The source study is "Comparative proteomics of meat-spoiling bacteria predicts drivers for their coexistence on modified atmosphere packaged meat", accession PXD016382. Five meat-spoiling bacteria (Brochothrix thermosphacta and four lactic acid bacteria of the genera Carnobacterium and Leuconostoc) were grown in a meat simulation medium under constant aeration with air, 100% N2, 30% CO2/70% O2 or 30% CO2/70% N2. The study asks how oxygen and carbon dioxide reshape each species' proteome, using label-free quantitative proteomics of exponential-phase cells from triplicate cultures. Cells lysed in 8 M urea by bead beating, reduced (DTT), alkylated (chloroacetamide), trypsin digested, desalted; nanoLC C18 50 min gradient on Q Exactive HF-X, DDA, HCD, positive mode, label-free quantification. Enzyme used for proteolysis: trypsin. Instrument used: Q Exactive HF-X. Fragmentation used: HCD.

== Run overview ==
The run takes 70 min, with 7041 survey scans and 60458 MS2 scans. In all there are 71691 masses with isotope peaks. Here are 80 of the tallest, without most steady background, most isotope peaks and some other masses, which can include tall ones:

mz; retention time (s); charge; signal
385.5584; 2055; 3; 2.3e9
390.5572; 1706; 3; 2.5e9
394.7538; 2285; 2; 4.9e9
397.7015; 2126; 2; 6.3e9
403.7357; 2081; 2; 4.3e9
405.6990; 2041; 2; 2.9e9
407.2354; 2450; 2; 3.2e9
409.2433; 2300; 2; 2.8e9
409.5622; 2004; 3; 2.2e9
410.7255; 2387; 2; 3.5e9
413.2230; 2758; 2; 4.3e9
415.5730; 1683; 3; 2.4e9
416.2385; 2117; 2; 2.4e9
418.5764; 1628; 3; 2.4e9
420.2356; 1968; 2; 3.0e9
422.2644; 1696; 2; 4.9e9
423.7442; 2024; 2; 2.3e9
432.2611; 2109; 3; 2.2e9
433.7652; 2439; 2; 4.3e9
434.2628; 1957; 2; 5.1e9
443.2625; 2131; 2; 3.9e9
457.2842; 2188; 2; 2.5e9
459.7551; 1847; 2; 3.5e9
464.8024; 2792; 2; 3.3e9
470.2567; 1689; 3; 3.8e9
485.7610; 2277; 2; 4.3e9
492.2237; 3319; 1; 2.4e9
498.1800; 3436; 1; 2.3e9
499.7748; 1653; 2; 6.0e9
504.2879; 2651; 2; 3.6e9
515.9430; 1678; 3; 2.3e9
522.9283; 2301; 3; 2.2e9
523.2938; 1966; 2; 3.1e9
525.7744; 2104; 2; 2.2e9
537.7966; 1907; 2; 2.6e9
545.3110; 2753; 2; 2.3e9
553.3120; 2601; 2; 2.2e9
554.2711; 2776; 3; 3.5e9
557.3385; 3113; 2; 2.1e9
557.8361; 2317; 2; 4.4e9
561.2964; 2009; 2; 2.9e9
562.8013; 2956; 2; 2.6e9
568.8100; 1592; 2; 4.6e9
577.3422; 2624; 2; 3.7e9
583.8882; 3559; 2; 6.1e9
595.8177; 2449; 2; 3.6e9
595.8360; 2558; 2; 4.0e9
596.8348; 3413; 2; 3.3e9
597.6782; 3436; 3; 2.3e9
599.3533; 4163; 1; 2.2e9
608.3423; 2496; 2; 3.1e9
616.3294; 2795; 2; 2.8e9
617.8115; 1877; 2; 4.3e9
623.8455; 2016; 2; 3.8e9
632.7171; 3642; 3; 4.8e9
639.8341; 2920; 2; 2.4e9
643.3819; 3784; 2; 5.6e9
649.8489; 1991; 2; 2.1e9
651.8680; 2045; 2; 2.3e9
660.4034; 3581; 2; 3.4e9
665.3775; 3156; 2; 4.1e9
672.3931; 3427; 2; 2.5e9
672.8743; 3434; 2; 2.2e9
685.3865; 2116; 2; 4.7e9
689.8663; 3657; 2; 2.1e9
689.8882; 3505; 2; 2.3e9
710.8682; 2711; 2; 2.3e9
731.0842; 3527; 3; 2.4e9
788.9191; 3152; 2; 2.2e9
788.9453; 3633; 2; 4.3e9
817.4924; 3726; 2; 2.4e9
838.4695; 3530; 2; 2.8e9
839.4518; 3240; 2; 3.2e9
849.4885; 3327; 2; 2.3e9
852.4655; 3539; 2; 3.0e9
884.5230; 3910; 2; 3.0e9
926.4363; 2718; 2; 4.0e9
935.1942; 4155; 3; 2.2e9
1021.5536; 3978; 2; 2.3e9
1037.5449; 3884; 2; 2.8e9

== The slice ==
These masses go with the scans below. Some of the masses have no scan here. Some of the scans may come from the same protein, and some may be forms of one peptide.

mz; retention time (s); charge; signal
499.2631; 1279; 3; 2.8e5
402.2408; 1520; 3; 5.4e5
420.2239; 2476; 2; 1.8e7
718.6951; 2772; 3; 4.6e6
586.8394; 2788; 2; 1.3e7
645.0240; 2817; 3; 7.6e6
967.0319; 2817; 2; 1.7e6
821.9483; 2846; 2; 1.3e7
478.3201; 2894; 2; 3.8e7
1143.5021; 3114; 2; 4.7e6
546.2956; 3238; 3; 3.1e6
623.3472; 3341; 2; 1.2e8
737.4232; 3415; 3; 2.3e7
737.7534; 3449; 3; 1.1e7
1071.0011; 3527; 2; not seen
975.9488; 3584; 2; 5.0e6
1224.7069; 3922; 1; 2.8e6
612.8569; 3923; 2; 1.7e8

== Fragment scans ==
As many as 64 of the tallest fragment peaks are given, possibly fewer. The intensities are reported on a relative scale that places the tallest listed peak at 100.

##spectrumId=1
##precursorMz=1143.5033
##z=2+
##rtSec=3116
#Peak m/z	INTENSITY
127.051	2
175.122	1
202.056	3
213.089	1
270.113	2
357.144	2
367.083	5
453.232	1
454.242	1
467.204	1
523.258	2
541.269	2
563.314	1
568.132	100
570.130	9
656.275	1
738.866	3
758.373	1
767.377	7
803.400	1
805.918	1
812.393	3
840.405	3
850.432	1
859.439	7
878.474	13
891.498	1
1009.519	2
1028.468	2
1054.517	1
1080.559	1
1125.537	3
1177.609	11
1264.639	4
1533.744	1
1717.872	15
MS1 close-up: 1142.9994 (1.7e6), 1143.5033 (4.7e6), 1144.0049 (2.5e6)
Proposed peptide: unassigned

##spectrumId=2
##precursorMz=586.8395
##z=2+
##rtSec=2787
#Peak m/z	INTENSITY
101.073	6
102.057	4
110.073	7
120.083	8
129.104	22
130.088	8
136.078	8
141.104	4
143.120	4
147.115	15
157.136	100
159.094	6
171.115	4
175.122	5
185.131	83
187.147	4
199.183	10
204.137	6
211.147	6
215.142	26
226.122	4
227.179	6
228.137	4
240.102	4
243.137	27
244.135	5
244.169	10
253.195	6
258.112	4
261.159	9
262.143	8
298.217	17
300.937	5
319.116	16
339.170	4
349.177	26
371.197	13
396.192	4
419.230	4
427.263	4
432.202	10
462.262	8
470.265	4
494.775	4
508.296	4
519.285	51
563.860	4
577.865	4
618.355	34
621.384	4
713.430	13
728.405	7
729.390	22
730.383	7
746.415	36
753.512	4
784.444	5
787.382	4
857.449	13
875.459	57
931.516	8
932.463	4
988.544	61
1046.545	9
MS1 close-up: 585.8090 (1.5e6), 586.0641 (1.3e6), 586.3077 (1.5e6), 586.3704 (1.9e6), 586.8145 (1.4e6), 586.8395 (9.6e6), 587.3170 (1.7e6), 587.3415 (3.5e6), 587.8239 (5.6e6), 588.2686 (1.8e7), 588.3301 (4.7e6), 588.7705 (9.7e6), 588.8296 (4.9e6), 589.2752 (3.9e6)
Proposed peptide: ALLEQVGLSDK, very strong
Source protein: Amino acid ABC transporter ATP-binding protein (artR, A0A1D2KPF1)
Interpreted peaks:
ion	m/z
y1	147.115
y2	262.143
y3	349.177
y4	462.262
y5	519.285
y6	618.355
y7	746.415
y8	875.459
y9	988.544
y9^2	494.775
b2	185.131
b3	298.217
b4	427.263
y1-H2O	129.104
y1-NH3	130.088
y2-H2O	244.135
y7-H2O	728.405
y7-NH3	729.390
y8-H2O	857.449
a2	157.136
int(GL-CO)	143.120
int(GL)	171.115
int(LL-CO)	199.183
int(LE-CO)	215.142
int(LL)	227.179
int(QV)	228.137
int(EQ-H2O)	240.102
int(LE)	243.137
int(EQ)	258.112
int(LEQ)	371.197
int(LEQV)	470.265
imm Q	101.073
imm E	102.057
Apparently also in the isolation window: KDFYLYIGR [z=2] - y1 175.122, y4 508.296, y5 621.384, y6 784.444, y7 931.516, y8 1046.545

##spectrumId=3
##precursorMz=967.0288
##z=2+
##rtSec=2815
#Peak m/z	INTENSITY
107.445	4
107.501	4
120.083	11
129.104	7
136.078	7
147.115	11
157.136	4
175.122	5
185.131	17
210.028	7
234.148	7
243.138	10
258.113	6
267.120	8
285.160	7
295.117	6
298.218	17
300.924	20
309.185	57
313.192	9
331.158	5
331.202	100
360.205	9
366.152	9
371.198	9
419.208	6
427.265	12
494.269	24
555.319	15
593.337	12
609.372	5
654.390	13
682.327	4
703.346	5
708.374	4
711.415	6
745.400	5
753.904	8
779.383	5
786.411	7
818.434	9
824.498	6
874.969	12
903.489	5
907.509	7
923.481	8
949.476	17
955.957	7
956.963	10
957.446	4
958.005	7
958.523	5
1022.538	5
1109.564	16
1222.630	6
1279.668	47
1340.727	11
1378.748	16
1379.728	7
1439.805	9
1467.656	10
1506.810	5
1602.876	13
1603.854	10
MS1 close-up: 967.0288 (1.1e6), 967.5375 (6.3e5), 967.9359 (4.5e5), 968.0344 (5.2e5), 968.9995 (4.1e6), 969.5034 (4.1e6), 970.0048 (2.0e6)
Compared with scan 2, the neutral mass is about 760.38 Da heavier. Shared peaks include scan 2's b2, b3, b4 and y1. Shifted by that mass: that scan's y2 to 1022.538 (y9 here), y3 to 1109.564 (y10 here), y5 to 1279.668 (y12 here), y6 to 1378.748 (y13 here), y7 to 1506.810 (y14 here).
Proposed peptide: ALLEQVGLSDKADVYPSK, very strong
Source protein: Amino acid ABC transporter ATP-binding protein (artR, A0A1D2KPF1)
Interpreted peaks:
ion	m/z
y1	147.115
y2	234.148
y3	331.202
y4	494.269
y5	593.337
y6	708.374
y8	907.509
y9	1022.538
y10	1109.564
y12	1279.668
y13	1378.748
y14	1506.810
y14^2	753.904
y15^2	818.434
y16^2	874.969
b2	185.131
b3	298.218
b4	427.265
b5	555.319
b6	654.390
b7	711.415
b8	824.498
b13	1340.727
b14	1439.805
b15	1602.876
y1-H2O	129.104
y3-H2O	313.192
y14-NH3^2	745.400
a2	157.136
precursor-NH3^2	958.523
int(LE)	243.138
int(EQ)	258.113
int(QVG)	285.160
int(LEQ)	371.198
imm Y	136.078

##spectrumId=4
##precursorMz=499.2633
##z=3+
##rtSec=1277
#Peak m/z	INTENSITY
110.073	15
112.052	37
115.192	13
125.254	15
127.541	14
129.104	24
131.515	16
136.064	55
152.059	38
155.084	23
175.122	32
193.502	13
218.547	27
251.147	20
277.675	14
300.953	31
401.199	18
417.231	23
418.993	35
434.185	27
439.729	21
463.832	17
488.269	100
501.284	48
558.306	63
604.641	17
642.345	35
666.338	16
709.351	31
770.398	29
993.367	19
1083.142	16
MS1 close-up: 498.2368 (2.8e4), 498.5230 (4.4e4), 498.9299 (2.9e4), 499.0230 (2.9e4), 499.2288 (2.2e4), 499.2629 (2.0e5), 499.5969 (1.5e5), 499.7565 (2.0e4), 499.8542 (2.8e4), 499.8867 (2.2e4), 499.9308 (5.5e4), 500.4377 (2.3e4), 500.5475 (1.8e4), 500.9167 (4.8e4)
Proposed peptide: not identified

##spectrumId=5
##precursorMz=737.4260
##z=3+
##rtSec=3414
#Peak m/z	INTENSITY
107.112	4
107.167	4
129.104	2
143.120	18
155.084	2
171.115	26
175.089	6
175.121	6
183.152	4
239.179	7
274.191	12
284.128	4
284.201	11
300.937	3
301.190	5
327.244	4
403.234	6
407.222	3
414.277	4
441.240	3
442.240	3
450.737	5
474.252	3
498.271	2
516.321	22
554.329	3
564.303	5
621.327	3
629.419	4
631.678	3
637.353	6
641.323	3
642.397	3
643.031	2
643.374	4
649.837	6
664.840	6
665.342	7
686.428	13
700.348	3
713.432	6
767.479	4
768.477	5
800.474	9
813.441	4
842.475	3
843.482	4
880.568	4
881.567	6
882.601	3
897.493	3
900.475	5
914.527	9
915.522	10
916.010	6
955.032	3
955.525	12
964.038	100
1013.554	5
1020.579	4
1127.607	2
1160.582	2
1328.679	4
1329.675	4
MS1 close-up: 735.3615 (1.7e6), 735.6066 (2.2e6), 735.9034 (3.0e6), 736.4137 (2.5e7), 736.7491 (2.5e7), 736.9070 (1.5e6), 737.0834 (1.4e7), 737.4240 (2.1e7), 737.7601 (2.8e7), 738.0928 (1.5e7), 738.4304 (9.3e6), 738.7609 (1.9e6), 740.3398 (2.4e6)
Proposed peptide: GLLPGYRPELSLNNGIIEVR, strong
Source protein: Primosomal protein DnaI (CNY62_08840, A0A1D2JZY9)
Interpreted peaks:
ion	m/z
y1	175.121
y2	274.191
y3	403.234
y4	516.321
y6	686.428
y7	800.474
y17^2	964.038
y17^3	643.031
y18^2	1020.579
b2	171.115
b3	284.201
y8-NH3	897.493
y17-H2O^2	955.032
y17-NH3^2	955.525
a2	143.120
int(PG)	155.084
int(PGYR)	474.252
int(PGYRPE)	700.348

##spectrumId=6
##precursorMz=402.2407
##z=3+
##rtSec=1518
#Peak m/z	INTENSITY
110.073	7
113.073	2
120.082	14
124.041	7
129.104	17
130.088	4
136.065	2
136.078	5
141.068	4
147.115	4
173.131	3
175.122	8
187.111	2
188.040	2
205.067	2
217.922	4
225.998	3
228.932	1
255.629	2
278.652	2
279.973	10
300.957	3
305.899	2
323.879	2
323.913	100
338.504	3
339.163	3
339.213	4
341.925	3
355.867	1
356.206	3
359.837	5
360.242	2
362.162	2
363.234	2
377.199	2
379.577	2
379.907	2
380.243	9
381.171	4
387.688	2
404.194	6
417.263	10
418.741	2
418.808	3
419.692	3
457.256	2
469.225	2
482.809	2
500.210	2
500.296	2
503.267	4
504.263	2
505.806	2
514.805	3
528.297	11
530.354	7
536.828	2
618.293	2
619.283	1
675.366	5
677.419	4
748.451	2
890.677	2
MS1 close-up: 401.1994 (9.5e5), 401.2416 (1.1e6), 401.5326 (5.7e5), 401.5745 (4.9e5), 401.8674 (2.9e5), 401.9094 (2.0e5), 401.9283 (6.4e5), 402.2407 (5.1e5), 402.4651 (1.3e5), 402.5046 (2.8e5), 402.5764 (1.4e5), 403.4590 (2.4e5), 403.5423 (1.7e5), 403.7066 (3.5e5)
Proposed peptide: RQATAFINKR, very strong
Source protein: histidine kinase (BTBSAS_10289, A0A1D2KC60)
Interpreted peaks:
ion	m/z
y1	175.122
y3	417.263
y4	530.354
y5	677.419
y5^2	339.213
y6	748.451
b3	356.206
b4	457.256
b5	528.297
b6	675.366
imm F	120.082

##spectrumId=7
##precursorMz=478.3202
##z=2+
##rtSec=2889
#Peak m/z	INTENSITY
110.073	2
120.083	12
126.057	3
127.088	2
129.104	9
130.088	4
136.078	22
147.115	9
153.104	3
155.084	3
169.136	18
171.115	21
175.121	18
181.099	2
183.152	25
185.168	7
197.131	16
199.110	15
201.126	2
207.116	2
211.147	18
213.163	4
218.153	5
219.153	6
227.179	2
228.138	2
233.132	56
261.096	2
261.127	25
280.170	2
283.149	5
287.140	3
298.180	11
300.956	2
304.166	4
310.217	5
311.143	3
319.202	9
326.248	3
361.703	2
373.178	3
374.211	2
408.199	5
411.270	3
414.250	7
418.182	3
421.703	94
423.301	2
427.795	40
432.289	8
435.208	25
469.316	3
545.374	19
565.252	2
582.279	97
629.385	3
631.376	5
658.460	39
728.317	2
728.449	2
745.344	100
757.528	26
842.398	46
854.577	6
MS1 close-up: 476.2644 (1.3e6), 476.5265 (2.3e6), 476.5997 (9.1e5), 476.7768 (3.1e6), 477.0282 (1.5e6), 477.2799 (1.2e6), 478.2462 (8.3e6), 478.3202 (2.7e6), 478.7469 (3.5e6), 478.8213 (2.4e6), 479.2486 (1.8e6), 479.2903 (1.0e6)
Proposed peptide: TPVILLTAK, very strong
Source protein: Two-component response regulator (resD, A0A2X0RMS0)
Interpreted peaks:
ion	m/z
y1	147.115
y2	218.153
y3	319.202
y4	432.289
y5	545.374
y6	658.460
y7	757.528
y8	854.577
y8^2	427.795
b2	199.110
b3	298.180
b4	411.270
y1-H2O	129.104
y1-NH3	130.088
y2-NH3	201.126
b2-H2O	181.099
b3-H2O	280.170
a2	171.115
precursor-H2O^2	469.316
int(PVI)	310.217
int(VIL)	326.248
int(PVIL)	423.301
Apparently also in the isolation window: LPYFMER [z=2] - y1 175.121, b2 211.147, y2 304.166, b3 374.211, y3 435.208, y4 582.279, y5 745.344, y6 842.398

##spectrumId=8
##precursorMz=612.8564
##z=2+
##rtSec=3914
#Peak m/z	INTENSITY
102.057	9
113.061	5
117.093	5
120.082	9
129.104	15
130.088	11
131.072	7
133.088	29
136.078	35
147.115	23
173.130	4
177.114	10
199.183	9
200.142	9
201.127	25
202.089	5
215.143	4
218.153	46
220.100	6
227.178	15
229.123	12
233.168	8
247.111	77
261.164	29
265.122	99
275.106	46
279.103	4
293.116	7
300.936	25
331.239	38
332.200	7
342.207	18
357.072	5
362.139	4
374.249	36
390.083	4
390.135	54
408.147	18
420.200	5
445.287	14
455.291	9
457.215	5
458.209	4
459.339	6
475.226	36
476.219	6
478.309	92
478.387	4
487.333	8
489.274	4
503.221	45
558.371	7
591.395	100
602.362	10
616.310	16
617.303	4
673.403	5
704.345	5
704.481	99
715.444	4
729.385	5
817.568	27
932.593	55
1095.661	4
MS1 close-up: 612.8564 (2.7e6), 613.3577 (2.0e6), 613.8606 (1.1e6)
Proposed peptide: EYDLLIFLAK, very strong
Source protein: Two-component response regulator (resD, A0A2X0RMS0)
Interpreted peaks:
ion	m/z
y1	147.115
y2	218.153
y3	331.239
y4	478.309
y5	591.395
y6	704.481
y7	817.568
y8	932.593
y9	1095.661
b2	293.116
b3	408.147
y1-H2O	129.104
y1-NH3	130.088
y2-H2O	200.142
y2-NH3	201.127
b2-H2O	275.106
b3-H2O	390.135
b4-H2O	503.221
b5-H2O	616.310
b6-H2O	729.385
a1	102.057
a2	265.122
int(LL-CO)	199.183
int(LL)	227.178
int(DL)	229.123
int(IF-CO)	233.168
int(IF)	261.164
int(YD)	279.103
int(FLA)	332.200
int(DLL)	342.207
int(LIF)	374.249
int(IFLA)	445.287
int(DLLI)	455.291
int(LLIF)	487.333
imm F	120.082
imm Y	136.078

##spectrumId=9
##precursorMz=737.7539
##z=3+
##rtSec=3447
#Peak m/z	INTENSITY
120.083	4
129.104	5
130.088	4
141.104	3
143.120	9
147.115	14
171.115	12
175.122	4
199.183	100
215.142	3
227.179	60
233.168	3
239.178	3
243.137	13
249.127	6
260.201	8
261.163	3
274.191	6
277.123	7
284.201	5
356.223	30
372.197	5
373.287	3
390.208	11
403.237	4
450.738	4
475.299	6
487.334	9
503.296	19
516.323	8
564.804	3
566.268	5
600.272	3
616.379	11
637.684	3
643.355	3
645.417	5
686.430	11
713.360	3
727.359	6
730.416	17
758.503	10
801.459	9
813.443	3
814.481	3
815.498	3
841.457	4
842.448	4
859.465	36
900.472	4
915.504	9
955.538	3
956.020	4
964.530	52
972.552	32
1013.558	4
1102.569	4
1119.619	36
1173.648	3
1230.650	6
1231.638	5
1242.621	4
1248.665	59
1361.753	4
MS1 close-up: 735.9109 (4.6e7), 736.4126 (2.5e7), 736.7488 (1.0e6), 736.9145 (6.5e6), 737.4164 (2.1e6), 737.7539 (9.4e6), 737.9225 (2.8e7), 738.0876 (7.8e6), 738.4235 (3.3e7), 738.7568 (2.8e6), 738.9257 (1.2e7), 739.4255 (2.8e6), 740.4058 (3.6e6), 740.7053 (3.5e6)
Compared with scan 5, the neutral mass is about 0.98 Da heavier. The peaks in common include scan 5's b2, b3, y1, y2, y3, y4 and y6. Shifted by that mass, divided by the ion's charge: scan 5's y7 to 801.459, y17^2 to 964.530, y17^3 to 643.355.
Proposed peptide: GLLPGYRPELSLNN(deam)GIIEVR, strong
Source protein: Primosomal protein DnaI (CNY62_08840, A0A1D2JZY9)
Interpreted peaks:
ion	m/z
y1	175.122
y2	274.191
y3	403.237
y4	516.323
y6	686.430
y7	801.459
y8	915.504
y17^2	964.530
y17^3	643.355
b2	171.115
b3	284.201
y17-NH3^2	956.020
a2	143.120

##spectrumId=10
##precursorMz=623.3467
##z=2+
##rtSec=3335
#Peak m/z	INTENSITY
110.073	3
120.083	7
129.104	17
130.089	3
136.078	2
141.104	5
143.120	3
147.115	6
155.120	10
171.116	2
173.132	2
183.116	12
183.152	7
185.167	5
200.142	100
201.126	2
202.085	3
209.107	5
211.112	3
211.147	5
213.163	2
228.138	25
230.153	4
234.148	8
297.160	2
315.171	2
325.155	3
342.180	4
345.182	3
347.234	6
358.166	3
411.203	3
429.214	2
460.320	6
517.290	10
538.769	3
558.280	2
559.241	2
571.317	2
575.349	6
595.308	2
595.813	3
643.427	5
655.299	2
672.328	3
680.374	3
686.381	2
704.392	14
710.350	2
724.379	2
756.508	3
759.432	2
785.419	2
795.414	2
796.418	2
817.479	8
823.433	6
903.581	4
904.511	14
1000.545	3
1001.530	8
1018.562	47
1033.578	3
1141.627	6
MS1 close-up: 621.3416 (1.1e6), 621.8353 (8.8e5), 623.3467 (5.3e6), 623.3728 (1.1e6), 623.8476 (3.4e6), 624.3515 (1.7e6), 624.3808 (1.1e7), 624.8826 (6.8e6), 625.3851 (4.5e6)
Proposed peptide: NINSIEDLLSK, very strong
Source protein: Glycine/betaine ABC transporter (opuAC, A0A1D2K3G7)
Interpreted peaks:
ion	m/z
y1	147.115
y2	234.148
y3	347.234
y4	460.320
y5	575.349
y6	704.392
y7	817.479
y8	904.511
y9	1018.562
b2	228.138
b3	342.180
b4	429.214
y1-H2O	129.104
y1-NH3	130.089
y6-H2O	686.381
y9-H2O	1000.545
y9-NH3	1001.530
b2-NH3	211.112
b3-NH3	325.155
b4-H2O	411.203
a2	200.142
int(SI-CO)	173.132
int(SI-H2O)	183.116
int(SI)	201.126
int(NS)	202.085
int(INS-H2O)	297.160
int(INS)	315.171
int(IED)	358.166

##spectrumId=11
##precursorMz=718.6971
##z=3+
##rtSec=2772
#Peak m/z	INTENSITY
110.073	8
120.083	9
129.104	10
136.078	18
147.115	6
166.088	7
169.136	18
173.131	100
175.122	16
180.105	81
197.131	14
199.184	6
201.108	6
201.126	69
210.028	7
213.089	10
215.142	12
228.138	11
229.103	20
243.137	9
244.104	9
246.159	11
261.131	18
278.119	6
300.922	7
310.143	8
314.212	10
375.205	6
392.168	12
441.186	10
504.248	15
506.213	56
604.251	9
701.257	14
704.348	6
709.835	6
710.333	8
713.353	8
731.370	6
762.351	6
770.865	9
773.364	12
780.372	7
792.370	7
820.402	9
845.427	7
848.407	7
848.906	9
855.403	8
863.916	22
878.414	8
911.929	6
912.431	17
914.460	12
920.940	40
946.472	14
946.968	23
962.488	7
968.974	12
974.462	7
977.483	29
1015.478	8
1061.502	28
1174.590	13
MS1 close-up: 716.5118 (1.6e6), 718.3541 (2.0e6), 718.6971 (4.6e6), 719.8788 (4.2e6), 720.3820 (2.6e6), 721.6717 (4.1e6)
Proposed peptide: SLLNSVDNHLSENNIEEAR, very strong
Source protein: GHKL domain-containing protein (CNY62_09145, A0A1D2LE18)
Interpreted peaks:
ion	m/z
y1	175.122
y2	246.159
y3	375.205
y4	504.248
y7	845.427
y8	974.462
y9	1061.502
y10	1174.590
y12^2	713.353
y13^2	770.865
y14^2	820.402
y15^2	863.916
y16^2	920.940
y17^2	977.483
b2	201.126
b3	314.212
y12-H2O^2	704.348
y13-NH3^2	762.351
y15-NH3^2	855.403
y16-H2O^2	911.929
y16-NH3^2	912.431
y17-NH3^2	968.974
b9-H2O	962.488
a2	173.131
int(IE-CO)	215.142
int(LN)	228.138
int(IE)	243.137
imm H	110.073

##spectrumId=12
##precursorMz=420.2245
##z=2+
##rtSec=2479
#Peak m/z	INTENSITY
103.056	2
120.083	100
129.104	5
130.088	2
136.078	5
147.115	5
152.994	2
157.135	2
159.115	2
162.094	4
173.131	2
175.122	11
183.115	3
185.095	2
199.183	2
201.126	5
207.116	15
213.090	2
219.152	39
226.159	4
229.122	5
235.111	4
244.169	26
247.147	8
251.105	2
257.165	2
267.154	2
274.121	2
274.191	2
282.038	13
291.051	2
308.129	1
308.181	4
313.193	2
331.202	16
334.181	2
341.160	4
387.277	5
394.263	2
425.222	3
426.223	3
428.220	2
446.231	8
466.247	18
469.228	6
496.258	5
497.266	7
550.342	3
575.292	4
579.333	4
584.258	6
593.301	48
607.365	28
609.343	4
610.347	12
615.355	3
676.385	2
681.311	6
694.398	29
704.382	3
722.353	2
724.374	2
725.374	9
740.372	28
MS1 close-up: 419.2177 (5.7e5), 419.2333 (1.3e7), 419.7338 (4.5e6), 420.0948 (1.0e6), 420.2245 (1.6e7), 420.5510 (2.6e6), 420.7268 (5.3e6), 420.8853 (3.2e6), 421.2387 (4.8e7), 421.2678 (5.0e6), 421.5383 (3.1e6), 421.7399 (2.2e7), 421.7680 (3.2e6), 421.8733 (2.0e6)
Proposed peptide: VFFDSPK, very strong
Source protein: Amino acid ABC transporter ATP-binding protein (artR, A0A1D2KPF1)
Interpreted peaks:
ion	m/z
y1	147.115
y2	244.169
y3	331.202
y4	446.231
y5	593.301
y6	740.372
b2	247.147
y1-H2O	129.104
y1-NH3	130.088
y2-H2O	226.159
y3-H2O	313.193
y4-H2O	428.220
y5-H2O	575.292
a2	219.152
int(SP)	185.095
imm F	120.083
Apparently also in the isolation window: RPPDLPDYMR [z=3] - y1 175.122, b4 466.247, y3 469.228, b5 579.333, y4 584.258, b6 676.385, y5 681.311

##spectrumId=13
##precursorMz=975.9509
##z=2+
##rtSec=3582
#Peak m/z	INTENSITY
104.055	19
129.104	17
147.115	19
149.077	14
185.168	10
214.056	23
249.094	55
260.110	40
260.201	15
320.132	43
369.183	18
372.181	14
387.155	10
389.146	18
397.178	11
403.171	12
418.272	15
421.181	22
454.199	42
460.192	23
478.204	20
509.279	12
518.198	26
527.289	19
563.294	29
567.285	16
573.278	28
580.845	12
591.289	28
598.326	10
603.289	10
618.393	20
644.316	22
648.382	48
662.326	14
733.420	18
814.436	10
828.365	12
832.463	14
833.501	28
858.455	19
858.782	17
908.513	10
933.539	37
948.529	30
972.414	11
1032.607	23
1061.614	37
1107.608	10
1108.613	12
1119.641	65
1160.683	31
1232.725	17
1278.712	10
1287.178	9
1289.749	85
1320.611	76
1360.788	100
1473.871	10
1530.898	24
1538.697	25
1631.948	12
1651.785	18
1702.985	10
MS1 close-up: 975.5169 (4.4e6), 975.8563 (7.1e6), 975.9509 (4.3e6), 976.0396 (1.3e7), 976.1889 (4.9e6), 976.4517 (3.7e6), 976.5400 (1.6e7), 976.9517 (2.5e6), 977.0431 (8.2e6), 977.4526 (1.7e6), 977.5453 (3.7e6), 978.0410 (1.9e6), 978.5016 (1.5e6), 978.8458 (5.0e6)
Proposed peptide: MQEELPTFFSSNMDFK, strong
Source protein: Primosomal protein DnaI (CNY62_08840, A0A1D2JZY9)
Interpreted peaks:
ion	m/z
y1	147.115
y7	828.365
y11	1320.611
b2	260.110
b4	518.198
y1-H2O	129.104
imm M	104.055
Apparently also in the isolation window: TM(ox)ATGIAGLSVTVDSLSAIK [z=2] - b2 249.094, y2 260.201, b3 320.132, y4 418.272, b4 421.181, b5 478.204, b6 591.289, y6 618.393, b7 662.326, y7 733.420, y9 933.539, y10 1032.607, y11 1119.641, y12 1232.725, y13 1289.749, y14 1360.788, y15 1473.871, y16 1530.898, y17 1631.948, y18 1702.985

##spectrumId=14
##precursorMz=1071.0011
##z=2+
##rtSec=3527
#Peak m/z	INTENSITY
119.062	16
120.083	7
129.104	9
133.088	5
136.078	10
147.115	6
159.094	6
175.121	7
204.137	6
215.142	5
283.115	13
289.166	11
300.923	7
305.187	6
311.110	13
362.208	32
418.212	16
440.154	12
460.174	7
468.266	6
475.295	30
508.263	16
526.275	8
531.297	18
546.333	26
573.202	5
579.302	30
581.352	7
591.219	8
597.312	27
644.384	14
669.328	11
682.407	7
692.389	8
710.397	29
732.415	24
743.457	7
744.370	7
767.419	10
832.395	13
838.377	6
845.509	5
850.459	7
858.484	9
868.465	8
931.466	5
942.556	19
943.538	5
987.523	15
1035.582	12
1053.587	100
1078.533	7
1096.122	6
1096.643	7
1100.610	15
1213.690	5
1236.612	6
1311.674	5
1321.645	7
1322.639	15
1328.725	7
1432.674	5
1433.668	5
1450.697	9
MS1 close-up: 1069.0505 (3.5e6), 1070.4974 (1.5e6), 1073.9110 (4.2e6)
Proposed peptide: DAGDTMVQGWFVYGSYGTGK isolated at M+2, strong
Source protein: Primosomal protein DnaI (CNY62_08840, A0A1D2JZY9)
Interpreted peaks:
ion	m/z
y1	147.115
y2	204.137
y3	305.187
y4	362.208
y7	669.328
y8	832.395
y9	931.466
y10	1078.533
y12	1321.645
b5	460.174
b6	591.219
y1-H2O	129.104
y13-NH3	1432.674
b6-H2O	573.202
imm F	120.083
imm Y	136.078
imm W	159.094
y12 isotope	1322.639
y13-NH3 isotope	1433.668

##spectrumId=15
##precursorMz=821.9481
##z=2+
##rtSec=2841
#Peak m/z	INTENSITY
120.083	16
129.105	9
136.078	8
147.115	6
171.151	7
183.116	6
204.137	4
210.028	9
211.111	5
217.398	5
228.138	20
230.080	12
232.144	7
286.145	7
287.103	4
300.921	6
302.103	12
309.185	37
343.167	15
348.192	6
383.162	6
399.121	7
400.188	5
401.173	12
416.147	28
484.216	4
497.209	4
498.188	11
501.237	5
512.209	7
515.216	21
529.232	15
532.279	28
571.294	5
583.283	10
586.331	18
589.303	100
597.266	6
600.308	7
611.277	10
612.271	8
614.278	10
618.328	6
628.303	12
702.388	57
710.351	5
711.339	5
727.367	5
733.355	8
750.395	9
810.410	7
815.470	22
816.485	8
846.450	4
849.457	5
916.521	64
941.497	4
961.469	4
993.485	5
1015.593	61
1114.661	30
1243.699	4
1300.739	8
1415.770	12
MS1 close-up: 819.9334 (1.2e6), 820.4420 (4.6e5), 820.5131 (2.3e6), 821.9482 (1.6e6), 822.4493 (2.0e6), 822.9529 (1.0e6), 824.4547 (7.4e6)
Proposed peptide: INDGEVVTIIGPSGSGK, very strong
Source protein: Amino acid ABC transporter ATP-binding protein (artR, A0A1D2KPF1)
Interpreted peaks:
ion	m/z
y1	147.115
y2	204.137
y4	348.192
y6	532.279
y7	589.303
y8	702.388
y9	815.470
y10	916.521
y11	1015.593
y12	1114.661
y13	1243.699
y14	1300.739
b2	228.138
b3	343.167
b4	400.188
b5	529.232
b6	628.303
b7	727.367
y1-H2O	129.105
y7-H2O	571.294
b2-NH3	211.111
b4-NH3	383.162
b5-NH3	512.209
b6-NH3	611.277
b7-NH3	710.351
b8-H2O	810.410
a5	501.237
a6	600.308
int(ND)	230.080
int(GEV)	286.145
int(NDG)	287.103
int(DGE)	302.103
int(DGEV)	401.173
int(NDGE)	416.147

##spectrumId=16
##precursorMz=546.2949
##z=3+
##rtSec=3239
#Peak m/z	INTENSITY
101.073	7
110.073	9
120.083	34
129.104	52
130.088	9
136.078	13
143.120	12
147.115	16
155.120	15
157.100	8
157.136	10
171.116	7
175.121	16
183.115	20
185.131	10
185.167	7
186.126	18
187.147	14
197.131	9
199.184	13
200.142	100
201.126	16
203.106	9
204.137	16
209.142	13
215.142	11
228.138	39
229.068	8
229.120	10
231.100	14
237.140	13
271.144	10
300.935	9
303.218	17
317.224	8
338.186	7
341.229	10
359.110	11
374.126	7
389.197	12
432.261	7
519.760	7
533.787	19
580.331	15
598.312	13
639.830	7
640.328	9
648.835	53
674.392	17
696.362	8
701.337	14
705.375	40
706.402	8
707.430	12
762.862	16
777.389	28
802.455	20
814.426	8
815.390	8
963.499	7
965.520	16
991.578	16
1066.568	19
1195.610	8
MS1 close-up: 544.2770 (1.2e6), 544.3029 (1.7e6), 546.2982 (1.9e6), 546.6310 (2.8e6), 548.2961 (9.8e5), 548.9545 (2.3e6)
Proposed peptide: NLITETYQEIEKR, strong
Source protein: Putative motility gene repressor MogR (BTBSAS_40082, A0A1D2LUA1)
Interpreted peaks:
ion	m/z
y1	175.121
y2	303.218
y3	432.261
y5	674.392
y6	802.455
y7	965.520
y8	1066.568
y8^2	533.787
y9	1195.610
y9^2	598.312
y10^2	648.835
y11^2	705.375
b2	228.138
b8	963.499
y10-H2O^2	639.830
a2	200.142
int(IT-CO)	187.147
int(IT-H2O)	197.131
int(TE-CO)	203.106
int(IT)	215.142
int(TE)	231.100
imm Q	101.073
imm Y	136.078
y10-H2O^2 isotope	640.328

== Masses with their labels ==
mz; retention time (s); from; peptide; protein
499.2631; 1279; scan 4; no label; -
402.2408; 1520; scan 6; RQATAFINKR; histidine kinase (A0A1D2KC60)
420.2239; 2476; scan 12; VFFDSPK; artR
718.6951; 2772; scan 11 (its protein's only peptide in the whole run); SLLNSVDNHLSENNIEEAR; GHKL domain-containing protein (A0A1D2LE18) (rests on one peptide)
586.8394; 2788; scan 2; ALLEQVGLSDK; artR
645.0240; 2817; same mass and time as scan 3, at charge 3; ALLEQVGLSDKADVYPSK; artR
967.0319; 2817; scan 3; ALLEQVGLSDKADVYPSK; artR
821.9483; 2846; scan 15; INDGEVVTIIGPSGSGK; artR
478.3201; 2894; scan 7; TPVILLTAK; resD
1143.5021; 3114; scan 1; no label; -
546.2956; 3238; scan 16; NLITETYQEIEKR; Putative motility gene repressor MogR (A0A1D2LUA1)
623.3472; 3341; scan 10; NINSIEDLLSK; opuAC
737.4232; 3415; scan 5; GLLPGYRPELSLNNGIIEVR; Primosomal protein DnaI (A0A1D2JZY9)
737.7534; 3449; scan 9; GLLPGYRPELSLNN(deam)GIIEVR; Primosomal protein DnaI (A0A1D2JZY9)
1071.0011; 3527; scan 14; DAGDTMVQGWFVYGSYGTGK isolated at M+2; Primosomal protein DnaI (A0A1D2JZY9)
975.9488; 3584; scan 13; MQEELPTFFSSNMDFK; Primosomal protein DnaI (A0A1D2JZY9)
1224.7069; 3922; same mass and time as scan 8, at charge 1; EYDLLIFLAK; resD
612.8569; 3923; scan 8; EYDLLIFLAK; resD

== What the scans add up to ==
- Scans 2, 3, 12 and 15: 4 peptides of Amino acid ABC transporter ATP-binding protein (artR, A0A1D2KPF1). These scans cover residues 24-40, 120-137 and 223-229 of its 241 residues.
- Scans 5, 9, 13 and 14: 3 peptides of Primosomal protein DnaI (CNY62_08840, A0A1D2JZY9). These scans cover residues 73-92, 152-171 and 250-265 of its 307 residues.
- Scans 7 and 8: 2 peptides of Two-component response regulator (resD, A0A2X0RMS0). These scans cover residues 79-87 and 168-177 of its 240 residues.